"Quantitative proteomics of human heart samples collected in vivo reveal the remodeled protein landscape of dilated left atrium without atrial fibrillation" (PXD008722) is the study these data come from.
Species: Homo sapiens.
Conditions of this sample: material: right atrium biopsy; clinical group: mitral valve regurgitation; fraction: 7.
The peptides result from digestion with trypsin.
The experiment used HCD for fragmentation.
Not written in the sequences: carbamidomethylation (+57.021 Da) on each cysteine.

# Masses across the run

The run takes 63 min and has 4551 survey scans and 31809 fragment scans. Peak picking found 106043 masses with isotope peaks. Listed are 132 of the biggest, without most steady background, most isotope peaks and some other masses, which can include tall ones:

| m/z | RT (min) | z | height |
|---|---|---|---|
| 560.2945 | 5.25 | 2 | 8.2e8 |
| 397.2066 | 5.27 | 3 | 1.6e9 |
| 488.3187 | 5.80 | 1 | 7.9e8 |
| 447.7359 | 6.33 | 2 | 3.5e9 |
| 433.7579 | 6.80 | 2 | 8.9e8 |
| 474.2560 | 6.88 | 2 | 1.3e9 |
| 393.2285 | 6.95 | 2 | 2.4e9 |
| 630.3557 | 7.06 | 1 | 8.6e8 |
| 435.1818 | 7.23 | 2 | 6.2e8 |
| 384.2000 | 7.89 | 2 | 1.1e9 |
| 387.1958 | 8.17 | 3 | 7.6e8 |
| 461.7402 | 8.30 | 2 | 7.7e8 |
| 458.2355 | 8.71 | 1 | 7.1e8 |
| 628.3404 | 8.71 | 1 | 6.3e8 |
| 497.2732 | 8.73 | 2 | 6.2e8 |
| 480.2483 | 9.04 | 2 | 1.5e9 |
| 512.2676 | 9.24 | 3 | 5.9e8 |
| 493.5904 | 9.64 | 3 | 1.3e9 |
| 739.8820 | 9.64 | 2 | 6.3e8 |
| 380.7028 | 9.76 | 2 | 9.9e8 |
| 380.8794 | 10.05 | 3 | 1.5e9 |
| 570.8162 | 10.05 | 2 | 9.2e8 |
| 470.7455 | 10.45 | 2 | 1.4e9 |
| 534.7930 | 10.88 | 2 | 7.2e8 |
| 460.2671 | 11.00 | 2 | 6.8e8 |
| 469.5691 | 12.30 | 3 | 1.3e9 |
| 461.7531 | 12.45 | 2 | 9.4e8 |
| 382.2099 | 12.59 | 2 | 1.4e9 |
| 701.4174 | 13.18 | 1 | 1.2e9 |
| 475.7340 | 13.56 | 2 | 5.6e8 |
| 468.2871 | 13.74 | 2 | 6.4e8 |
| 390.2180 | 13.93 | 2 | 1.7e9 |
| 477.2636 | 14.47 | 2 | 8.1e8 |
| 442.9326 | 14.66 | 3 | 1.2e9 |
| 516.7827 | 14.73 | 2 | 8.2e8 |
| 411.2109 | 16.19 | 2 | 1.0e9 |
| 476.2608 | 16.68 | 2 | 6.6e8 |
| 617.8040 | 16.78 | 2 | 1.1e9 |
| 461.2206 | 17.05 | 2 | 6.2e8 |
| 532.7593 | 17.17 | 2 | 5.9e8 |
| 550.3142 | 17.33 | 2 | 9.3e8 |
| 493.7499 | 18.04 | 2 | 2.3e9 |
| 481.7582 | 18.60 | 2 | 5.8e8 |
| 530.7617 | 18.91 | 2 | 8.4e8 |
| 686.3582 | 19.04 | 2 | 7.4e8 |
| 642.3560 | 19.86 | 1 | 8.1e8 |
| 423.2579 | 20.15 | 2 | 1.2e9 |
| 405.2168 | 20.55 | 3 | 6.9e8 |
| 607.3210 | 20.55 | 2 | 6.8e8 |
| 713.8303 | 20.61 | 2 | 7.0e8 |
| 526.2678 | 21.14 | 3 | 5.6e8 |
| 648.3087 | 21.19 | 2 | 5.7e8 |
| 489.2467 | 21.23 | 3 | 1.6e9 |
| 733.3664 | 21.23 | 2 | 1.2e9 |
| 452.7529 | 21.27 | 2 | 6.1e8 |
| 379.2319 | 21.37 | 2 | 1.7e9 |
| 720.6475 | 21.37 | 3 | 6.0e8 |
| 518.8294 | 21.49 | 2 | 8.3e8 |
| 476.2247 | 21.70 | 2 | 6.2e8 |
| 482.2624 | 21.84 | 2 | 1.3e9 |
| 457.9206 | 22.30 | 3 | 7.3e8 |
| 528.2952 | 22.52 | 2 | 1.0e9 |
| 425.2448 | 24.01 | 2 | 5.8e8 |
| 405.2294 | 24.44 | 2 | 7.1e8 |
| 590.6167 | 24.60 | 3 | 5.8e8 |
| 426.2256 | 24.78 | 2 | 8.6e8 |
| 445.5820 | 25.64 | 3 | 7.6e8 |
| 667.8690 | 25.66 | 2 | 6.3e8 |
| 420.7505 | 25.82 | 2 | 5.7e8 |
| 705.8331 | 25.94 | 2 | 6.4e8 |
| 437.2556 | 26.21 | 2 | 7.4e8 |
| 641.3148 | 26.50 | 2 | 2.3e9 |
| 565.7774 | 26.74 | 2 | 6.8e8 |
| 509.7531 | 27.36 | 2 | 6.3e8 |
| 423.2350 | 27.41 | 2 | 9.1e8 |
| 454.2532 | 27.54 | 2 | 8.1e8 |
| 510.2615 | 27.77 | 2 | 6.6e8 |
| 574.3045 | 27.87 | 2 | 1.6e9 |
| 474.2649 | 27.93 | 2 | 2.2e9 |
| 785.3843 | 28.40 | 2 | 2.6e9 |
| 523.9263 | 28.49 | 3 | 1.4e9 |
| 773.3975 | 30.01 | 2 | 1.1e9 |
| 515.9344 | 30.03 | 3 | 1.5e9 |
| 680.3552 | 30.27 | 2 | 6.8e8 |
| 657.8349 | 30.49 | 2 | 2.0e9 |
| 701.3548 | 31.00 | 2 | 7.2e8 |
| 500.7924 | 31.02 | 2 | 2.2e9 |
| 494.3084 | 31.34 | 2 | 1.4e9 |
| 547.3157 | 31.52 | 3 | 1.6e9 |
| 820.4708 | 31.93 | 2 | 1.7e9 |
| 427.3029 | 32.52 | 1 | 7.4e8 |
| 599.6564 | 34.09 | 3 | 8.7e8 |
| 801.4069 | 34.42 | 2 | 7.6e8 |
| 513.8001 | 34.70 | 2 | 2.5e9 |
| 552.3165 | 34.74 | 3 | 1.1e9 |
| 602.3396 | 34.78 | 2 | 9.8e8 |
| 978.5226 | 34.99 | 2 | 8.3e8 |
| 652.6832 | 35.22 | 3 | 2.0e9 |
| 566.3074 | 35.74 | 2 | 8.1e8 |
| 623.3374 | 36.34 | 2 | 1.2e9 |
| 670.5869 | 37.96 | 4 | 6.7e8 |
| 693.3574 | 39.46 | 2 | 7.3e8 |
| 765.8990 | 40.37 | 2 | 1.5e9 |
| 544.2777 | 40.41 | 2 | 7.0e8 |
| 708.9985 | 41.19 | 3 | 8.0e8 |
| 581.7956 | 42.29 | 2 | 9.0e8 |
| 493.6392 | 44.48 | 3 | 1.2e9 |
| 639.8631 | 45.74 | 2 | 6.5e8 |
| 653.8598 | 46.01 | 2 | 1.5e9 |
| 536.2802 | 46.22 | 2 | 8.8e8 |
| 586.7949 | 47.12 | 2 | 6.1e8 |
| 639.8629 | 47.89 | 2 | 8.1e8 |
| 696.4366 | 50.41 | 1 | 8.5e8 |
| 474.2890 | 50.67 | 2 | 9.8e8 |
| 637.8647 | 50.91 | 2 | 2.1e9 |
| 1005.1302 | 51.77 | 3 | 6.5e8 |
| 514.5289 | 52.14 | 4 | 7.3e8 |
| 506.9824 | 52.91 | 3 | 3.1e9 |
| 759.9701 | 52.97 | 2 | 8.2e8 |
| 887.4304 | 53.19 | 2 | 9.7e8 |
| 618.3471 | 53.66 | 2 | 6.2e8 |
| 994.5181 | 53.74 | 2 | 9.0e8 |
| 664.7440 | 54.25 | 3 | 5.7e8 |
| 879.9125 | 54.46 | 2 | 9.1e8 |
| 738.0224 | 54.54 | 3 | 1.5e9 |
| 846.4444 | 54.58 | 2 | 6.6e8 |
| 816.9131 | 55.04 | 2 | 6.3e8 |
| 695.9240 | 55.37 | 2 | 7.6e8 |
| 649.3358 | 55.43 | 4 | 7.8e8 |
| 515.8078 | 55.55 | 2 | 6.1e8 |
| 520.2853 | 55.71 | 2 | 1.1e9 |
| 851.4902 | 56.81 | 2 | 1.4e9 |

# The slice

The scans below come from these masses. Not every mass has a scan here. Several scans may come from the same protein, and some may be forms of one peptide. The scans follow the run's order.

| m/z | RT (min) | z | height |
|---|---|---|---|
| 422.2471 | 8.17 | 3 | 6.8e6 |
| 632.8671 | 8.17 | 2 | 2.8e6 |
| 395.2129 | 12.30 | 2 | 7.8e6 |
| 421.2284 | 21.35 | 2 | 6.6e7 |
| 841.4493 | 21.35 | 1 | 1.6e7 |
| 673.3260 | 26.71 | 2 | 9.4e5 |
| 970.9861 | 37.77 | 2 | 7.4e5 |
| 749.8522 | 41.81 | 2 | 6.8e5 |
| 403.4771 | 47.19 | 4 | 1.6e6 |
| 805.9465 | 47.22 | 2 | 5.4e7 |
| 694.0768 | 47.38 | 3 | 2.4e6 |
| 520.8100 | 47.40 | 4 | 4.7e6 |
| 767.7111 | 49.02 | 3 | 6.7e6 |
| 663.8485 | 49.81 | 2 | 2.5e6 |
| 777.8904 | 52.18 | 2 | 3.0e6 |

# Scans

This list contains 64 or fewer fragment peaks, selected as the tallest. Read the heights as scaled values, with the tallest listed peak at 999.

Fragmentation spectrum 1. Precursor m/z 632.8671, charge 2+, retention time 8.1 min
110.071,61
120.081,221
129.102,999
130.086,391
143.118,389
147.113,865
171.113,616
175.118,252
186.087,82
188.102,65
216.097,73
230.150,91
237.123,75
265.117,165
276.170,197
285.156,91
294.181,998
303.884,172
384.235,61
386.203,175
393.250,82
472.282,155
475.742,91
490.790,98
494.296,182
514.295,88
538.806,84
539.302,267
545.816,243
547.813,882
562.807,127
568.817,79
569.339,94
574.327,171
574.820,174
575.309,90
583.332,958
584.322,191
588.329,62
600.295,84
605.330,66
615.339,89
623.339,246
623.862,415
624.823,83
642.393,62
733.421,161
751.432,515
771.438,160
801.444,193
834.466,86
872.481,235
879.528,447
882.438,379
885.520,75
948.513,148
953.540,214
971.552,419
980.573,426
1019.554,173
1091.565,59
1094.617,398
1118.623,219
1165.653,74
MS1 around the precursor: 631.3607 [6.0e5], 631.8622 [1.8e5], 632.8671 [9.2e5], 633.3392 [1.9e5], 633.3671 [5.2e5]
Proposed peptide: VANTKKETVFK (almost certain, 99%)
Annotation:
ion	m/z
Imm-F	120.081
y1-H2O	129.102
y1-NH3	130.086
a2	143.118
y1	147.113
b2	171.113
internal AN	186.087
internal NT-CO	188.102
internal NT	216.097
internal TK	230.150
y2-H2O	276.170
b3	285.156
y2	294.181
b4	386.203
y3	393.250
y8^2	490.790
y4	494.296
b5	514.295
y9-H2O^2	538.806
y9-NH3^2	539.302
y9^2	547.813
y10-H2O^2	574.327
y10-NH3^2	574.820
y10^2	583.332
y5-H2O	605.330
y5	623.339
precursor-H2O^2	623.862
b6	642.393
y6-H2O	733.421
y6	751.432
b7	771.438
b8	872.481
y7	879.528
b9-H2O	953.540
b9	971.552
y8	980.573
y9	1094.617
b10	1118.623
y10	1165.653

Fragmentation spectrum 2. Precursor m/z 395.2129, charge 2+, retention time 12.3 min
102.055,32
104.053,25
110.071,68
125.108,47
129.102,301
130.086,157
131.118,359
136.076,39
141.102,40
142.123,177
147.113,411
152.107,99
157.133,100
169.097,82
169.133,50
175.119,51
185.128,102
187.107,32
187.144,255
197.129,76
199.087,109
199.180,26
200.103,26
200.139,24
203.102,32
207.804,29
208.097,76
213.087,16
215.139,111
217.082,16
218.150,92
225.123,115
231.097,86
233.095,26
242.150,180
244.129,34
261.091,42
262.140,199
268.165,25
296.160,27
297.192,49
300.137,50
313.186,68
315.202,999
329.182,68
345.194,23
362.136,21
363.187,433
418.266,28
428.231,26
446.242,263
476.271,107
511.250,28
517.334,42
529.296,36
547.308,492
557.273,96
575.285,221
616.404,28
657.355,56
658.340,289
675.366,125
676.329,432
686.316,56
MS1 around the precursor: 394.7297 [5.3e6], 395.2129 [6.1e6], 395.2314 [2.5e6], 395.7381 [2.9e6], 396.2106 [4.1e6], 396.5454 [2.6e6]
Proposed peptide: LTEMPAK (almost certain, 99%)
Annotation:
ion	m/z
Imm-E	102.055
Imm-M	104.053
y1-H2O	129.102
y1-NH3	130.086
internal PA-CO	141.102
y1	147.113
internal PA	169.097
a2	187.144
b2-H2O	197.129
y2-H2O	200.139
internal TE-CO	203.102
internal TE-H2O	213.087
b2	215.139
y2	218.150
internal TE	231.097
internal EM-CO	233.095
internal EM	261.091
y3-H2O	297.192
internal MPA	300.137
y3	315.202
internal TEM	362.136
y4-H2O	428.231
y4	446.242
y5-H2O	557.273
y5	575.285
y6	676.329

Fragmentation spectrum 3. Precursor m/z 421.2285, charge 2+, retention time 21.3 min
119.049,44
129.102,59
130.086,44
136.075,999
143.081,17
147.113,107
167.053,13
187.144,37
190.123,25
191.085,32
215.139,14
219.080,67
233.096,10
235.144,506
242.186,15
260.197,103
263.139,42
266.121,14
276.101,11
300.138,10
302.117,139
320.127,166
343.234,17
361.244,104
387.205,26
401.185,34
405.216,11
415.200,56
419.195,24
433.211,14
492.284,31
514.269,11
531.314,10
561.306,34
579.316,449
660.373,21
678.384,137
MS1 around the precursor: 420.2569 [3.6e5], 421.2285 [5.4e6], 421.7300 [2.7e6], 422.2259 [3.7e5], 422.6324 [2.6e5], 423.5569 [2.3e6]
Proposed peptide: YVSMTIK (almost certain, 99%)
Annotation:
ion	m/z
y1-H2O	129.102
y1-NH3	130.086
Imm-Y	136.075
y1	147.113
internal TI-CO	187.144
internal SM-CO	191.085
internal TI	215.139
internal SM	219.080
internal MT	233.096
a2	235.144
y2-H2O	242.186
y2	260.197
b2	263.139
internal SMT-H2O	302.117
internal SMT	320.127
y3-H2O	343.234
y3	361.244
internal VSMT	419.195
internal SMTI	433.211
y4	492.284
y5-H2O	561.306
y5	579.316
y6-H2O	660.373
y6	678.384

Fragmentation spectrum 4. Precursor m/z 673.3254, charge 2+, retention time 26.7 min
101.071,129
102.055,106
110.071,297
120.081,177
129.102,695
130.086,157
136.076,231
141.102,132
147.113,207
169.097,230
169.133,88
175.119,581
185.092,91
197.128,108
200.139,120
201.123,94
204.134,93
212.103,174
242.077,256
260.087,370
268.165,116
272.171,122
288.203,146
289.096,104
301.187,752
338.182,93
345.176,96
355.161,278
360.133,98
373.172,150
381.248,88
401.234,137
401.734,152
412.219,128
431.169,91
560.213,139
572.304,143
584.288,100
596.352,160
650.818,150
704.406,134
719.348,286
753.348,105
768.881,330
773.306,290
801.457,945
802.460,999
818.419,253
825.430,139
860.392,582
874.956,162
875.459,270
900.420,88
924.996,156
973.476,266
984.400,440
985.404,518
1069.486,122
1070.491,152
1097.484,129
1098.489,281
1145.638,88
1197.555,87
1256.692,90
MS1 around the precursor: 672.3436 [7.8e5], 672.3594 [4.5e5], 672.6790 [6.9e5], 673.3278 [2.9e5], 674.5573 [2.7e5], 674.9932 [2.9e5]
Proposed peptide: DGSLICQAAEPGK (almost certain, 99%)
Annotation:
ion	m/z
Imm-Q	101.071
Imm-E	102.055
y1-H2O	129.102
y1-NH3	130.086
y1	147.113
y2	204.134
b3-H2O	242.077
b3	260.087
y3	301.187
a4	345.176
b4-H2O	355.161
internal CQA	360.133
b4	373.172
y4-H2O	412.219
internal CQAA	431.169
y6	572.304
y8	860.392
y9	973.476

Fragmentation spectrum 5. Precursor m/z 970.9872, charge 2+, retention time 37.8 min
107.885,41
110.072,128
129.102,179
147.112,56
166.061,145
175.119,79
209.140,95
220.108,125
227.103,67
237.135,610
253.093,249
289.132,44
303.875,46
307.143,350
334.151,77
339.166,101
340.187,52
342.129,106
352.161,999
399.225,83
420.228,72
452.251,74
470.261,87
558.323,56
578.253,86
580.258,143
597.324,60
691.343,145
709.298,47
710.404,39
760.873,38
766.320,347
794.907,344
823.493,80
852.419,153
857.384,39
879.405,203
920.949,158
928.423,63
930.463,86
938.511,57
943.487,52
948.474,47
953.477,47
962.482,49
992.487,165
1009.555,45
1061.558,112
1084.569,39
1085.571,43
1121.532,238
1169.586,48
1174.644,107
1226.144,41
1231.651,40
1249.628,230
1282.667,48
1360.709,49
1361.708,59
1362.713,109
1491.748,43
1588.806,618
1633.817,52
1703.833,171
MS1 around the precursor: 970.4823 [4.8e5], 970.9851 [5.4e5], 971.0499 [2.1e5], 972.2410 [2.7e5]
Proposed peptide: VHDPEIKEIIGECICK with an M+1 precursor (almost certain, 99%)
Annotation:
ion	m/z
Imm-H	110.072
y1-H2O	129.102
y1	147.112
a2	209.140
internal PE	227.103
b2	237.135
internal HD	253.093
y2-H2O	289.132
y2	307.143
b3-H2O	334.151
internal PEI	340.187
internal DPE	342.129
b3	352.161
y3	420.228
b5	578.253
y4	580.258
internal PEIKE	597.324
b6	691.343
y5	709.298
internal PEIKEI	710.404
b13^2	760.873
y6	766.320
y13^2	794.907
y14^2	852.419
y7	879.405
y15^2	920.949
b8-H2O	930.463
b8	948.474
y8	992.487
b9	1061.558
y9	1121.532
b10	1174.644
y10	1249.628
b12	1360.709
b12 isotope	1361.708
y11	1362.713
y12	1491.748
y13	1588.806
b14	1633.817
y14	1703.833

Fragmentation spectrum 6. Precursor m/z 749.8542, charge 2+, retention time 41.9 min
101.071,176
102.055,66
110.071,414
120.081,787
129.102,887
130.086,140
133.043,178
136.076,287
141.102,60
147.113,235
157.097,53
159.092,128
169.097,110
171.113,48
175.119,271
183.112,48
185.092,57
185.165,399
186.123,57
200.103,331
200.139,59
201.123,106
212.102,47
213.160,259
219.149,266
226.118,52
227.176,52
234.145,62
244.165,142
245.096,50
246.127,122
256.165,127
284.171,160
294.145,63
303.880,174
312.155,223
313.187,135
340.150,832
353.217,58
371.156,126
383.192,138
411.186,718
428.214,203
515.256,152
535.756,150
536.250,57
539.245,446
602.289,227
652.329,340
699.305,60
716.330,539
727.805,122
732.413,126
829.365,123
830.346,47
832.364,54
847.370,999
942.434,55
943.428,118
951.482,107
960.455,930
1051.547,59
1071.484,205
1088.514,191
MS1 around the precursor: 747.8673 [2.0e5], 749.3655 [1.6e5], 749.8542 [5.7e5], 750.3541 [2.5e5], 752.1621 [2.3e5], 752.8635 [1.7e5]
Proposed peptide: [Gln->pyro-Glu]-QDLAQLMNSSGSHK (almost certain, 99%)
Annotation:
ion	m/z
Imm-Q	101.071
Imm-H	110.071
y1-H2O	129.102
y1-NH3	130.086
y1	147.113
internal AQ	200.103
y2	284.171
a3	312.155
internal LAQ	313.187
b3	340.150
a4	383.192
b4	411.186
internal DLAQ	428.214
y5	515.256
y10-H2O^2	535.756
y10-NH3^2	536.250
b5	539.245
y6	602.289
b6	652.329
y7-NH3	699.305
y7	716.330
y8-H2O	829.365
y8-NH3	830.346
y8	847.370
y9-NH3	943.428
y9	960.455
b10	1071.484
y10	1088.514

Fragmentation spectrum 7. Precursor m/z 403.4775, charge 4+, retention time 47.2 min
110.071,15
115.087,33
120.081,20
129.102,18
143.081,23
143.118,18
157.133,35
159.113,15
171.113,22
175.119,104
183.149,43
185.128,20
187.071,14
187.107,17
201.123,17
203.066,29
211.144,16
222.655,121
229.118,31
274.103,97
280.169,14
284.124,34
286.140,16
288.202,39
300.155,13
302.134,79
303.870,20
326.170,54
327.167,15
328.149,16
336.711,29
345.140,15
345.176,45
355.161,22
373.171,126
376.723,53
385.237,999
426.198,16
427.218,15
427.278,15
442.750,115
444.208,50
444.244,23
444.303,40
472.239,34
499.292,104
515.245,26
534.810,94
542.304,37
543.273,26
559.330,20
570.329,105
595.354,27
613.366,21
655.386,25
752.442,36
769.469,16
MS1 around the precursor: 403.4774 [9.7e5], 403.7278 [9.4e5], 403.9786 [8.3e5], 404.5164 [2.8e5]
Proposed peptide: VSDAVAALDPLDLRR (almost certain, 99%)
Annotation:
ion	m/z
internal AA-CO	115.087
internal AA	143.081
internal AV-CO	143.118
internal AL-CO	157.133
a2	159.113
internal AV	171.113
y1	175.119
internal PL-CO	183.149
internal AL	185.128
internal DA	187.071
b2	187.107
internal LD-CO	201.123
internal SD	203.066
internal PL	211.144
y3^2	222.655
internal LD	229.118
internal SDA	274.103
y4^2	280.169
b3-H2O	284.124
internal DAV	286.140
internal ALD	300.155
b3	302.134
internal LDP	326.170
y5^2	336.711
a4	345.176
b4-H2O	355.161
b4	373.171
y6-NH3^2	376.723
y6^2	385.237
y3-NH3	427.278
y7^2	442.750
a5	444.244
y3	444.303
b5	472.239
y8^2	499.292
y9^2	534.810
y4-NH3	542.304
b6	543.273
y4	559.330
y10^2	570.329
internal PLDLR	595.354
y12^2	655.386
y6-NH3	752.442
y6	769.469

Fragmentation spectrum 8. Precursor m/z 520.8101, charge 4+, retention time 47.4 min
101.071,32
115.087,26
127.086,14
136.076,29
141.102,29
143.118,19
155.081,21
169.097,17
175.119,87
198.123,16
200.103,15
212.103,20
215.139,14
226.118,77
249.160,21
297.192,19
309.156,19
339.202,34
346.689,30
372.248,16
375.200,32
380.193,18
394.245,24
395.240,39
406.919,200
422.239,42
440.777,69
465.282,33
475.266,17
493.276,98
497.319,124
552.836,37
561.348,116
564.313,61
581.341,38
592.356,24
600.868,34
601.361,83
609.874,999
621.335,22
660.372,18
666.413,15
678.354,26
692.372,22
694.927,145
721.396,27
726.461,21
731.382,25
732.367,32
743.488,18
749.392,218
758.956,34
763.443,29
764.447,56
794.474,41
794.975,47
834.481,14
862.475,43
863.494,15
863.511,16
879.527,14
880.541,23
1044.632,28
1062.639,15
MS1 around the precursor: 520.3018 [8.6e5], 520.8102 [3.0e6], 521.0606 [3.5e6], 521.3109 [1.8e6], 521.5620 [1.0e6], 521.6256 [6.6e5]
Proposed peptide: APGPGLAQGLPQLHSLVLRR (almost certain, 98%)
Annotation:
ion	m/z
Imm-Q	101.071
internal PG-CO	127.086
a2	141.102
internal PG	155.081
b2	169.097
y1	175.119
a3	198.123
internal AQ	200.103
internal GPG	212.103
b3	226.118
internal PGPG	309.156
internal LPQ	339.202
y6^2	372.248
b5	380.193
y10^3	406.919
internal PGPGL	422.239
y7^2	440.777
a6	465.282
b6-H2O	475.266
b6	493.276
y8^2	497.319
y9-NH3^2	552.836
y9^2	561.348
b7	564.313
y10-H2O^2	600.868
y10-NH3^2	601.361
y10^2	609.874
y11^2	666.413
b8	692.372
y12^2	694.927
a9	721.396
y6-NH3	726.461
b9-H2O	731.382
b9-NH3	732.367
y6	743.488
b9	749.392
y13^2	758.956
y14^2	794.474
y14^2 isotope	794.975
a10	834.481
b10	862.475
y16^2	879.527
y7	880.541

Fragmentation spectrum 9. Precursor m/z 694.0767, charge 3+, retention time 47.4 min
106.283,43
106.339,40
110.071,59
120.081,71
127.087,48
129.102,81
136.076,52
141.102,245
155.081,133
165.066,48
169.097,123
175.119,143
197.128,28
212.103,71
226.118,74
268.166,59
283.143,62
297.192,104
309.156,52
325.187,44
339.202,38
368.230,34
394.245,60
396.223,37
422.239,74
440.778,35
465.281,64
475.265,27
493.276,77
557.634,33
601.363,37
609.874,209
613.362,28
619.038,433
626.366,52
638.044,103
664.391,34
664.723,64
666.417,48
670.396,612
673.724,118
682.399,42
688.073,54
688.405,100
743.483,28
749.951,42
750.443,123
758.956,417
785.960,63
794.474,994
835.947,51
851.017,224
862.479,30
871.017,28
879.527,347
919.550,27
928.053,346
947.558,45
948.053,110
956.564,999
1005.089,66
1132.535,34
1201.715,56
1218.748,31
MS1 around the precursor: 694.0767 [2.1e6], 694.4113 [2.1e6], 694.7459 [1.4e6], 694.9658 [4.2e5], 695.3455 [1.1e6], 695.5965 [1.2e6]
The same neutral mass as scan 8, at another charge and at about the same time. Recurring here: scan 8's y1, y6, y7^2, y10^2, y11^2, y13^2, y14^2 and y16^2.
Proposed peptide: APGPGLAQGLPQLHSLVLRR (almost certain, 99%)
Annotation:
ion	m/z
Imm-H	110.071
internal PG-CO	127.087
a2	141.102
internal PG	155.081
b2	169.097
y1	175.119
internal GPG	212.103
b3	226.118
internal PGL	268.166
internal PGPG	309.156
internal GPGL	325.187
internal LPQ	339.202
internal QGLP	396.223
internal PGPGL	422.239
y7^2	440.778
a6	465.281
b6-H2O	475.265
b6	493.276
y10-NH3^2	601.363
y10^2	609.874
y17^3	619.038
y18^3	638.044
y11^2	666.417
y19^3	670.396
precursor-H2O^3	688.073
precursor-NH3^3	688.405
y6	743.483
y13-H2O^2	749.951
y13-NH3^2	750.443
y13^2	758.956
y14-NH3^2	785.960
y14^2	794.474
y15^2	851.017
b10	862.479
y16-NH3^2	871.017
y16^2	879.527
y17^2	928.053
y18-H2O^2	947.558
y18-NH3^2	948.053
y18^2	956.564
y19^2	1005.089
y10-NH3	1201.715
y10	1218.748

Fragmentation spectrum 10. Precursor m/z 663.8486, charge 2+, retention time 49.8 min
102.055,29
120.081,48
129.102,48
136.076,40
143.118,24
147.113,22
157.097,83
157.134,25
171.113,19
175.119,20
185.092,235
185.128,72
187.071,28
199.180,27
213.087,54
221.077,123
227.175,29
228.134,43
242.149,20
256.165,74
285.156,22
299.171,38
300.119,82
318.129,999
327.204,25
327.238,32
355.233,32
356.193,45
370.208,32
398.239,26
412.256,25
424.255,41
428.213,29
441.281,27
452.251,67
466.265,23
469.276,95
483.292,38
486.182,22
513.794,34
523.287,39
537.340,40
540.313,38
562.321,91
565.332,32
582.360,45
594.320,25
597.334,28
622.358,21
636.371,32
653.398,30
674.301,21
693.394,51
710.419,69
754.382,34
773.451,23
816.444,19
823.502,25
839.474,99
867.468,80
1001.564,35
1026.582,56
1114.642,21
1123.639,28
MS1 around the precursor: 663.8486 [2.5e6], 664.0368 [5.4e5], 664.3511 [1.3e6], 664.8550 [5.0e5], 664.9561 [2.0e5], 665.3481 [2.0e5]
Proposed peptide: IAAVNLAGIGEPSD (almost certain, 99%)
Annotation:
ion	m/z
Imm-E	102.055
internal AV-CO	143.118
internal PS-CO	157.097
a2	157.134
internal AV	171.113
internal PS	185.092
b2	185.128
internal GE	187.071
y2	221.077
internal NL	228.134
internal AAV	242.149
b3	256.165
internal AVN	285.156
internal NLA	299.171
y3-H2O	300.119
y3	318.129
internal VNL	327.204
a4	327.238
b4	355.233
internal AAVN	356.193
internal AVNL	398.239
a5	441.281
b5-NH3	452.251
b5	469.276
y5-H2O	486.182
b6-NH3	565.332
b6	582.360
b7-NH3	636.371
b7	653.398
y7	674.301
b8-NH3	693.394
b8	710.419
b9	823.502

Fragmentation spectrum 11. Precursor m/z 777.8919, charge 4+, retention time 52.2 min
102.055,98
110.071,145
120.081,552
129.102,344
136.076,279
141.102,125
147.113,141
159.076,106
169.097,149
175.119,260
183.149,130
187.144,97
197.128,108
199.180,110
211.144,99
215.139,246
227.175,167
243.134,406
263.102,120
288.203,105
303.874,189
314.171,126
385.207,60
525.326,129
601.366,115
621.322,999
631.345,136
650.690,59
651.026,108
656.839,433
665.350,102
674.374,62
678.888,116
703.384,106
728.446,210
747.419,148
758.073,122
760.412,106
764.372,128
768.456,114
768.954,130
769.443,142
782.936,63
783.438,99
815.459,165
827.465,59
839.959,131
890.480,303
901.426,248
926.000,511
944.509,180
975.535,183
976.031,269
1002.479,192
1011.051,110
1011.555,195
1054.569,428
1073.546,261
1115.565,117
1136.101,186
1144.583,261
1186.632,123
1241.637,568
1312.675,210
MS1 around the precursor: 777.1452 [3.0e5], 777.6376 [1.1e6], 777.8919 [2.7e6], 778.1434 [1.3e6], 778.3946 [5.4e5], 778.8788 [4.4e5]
Proposed peptide: ADFDDTATYSAVATNAHGQVSTNAAVVVRR with an M+1 precursor (highly likely, 90%)
Annotation:
ion	m/z
Imm-H	110.071
Imm-F	120.081
Imm-Y	136.076
a2	159.076
y1	175.119
y19^3	650.690
y19^3 isotope	651.026
y20^3	674.374
y13^2	678.888
y21^3	703.384
y14^2	747.419
y15^2	782.936
y15^2 isotope	783.438
y16^2	839.959
y17^2	890.480
y18^2	926.000
y19^2	975.535
y19^2 isotope	976.031
y20^2	1011.051
y20^2 isotope	1011.555
y21^2	1054.569
y22^2	1136.101
y23^2	1186.632

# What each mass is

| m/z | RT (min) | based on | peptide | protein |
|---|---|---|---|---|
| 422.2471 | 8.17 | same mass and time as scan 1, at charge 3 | VANTKKETVFK | MYOM2 |
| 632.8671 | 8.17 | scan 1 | VANTKKETVFK | MYOM2 |
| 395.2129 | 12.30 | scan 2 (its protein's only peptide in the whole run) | LTEMPAK | KLHL31 (rests on one peptide) |
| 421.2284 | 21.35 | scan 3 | YVSMTIK | MYOM2 |
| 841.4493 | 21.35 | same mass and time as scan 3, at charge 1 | YVSMTIK | MYOM2 |
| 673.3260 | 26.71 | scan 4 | DGSLICQAAEPGK | MYOM2 |
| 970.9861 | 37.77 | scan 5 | VHDPEIKEIIGECICK with an M+1 precursor | WNK2 |
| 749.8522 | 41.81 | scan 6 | [Gln->pyro-Glu]-QDLAQLMNSSGSHK | COPS4 |
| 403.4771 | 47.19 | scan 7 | VSDAVAALDPLDLRR | MYOM2 |
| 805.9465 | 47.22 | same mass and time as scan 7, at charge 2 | VSDAVAALDPLDLRR | MYOM2 |
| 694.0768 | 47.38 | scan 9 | APGPGLAQGLPQLHSLVLRR | LRRC47 |
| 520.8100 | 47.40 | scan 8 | APGPGLAQGLPQLHSLVLRR | LRRC47 |
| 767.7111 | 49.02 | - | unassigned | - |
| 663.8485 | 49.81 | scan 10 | IAAVNLAGIGEPSD | MYOM2 |
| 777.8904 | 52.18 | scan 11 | ADFDDTATYSAVATNAHGQVSTNAAVVVRR with an M+1 precursor | MYOM2 |

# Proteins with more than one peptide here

- Scans 1, 3, 4, 7, 10 and 11: 6 peptides of Myomesin-2 (MYOM2, P54296). These scans cover residues 190-202, 219-248, 471-485, 785-798, 1152-1162 and 1400-1406 of its 1465 residues.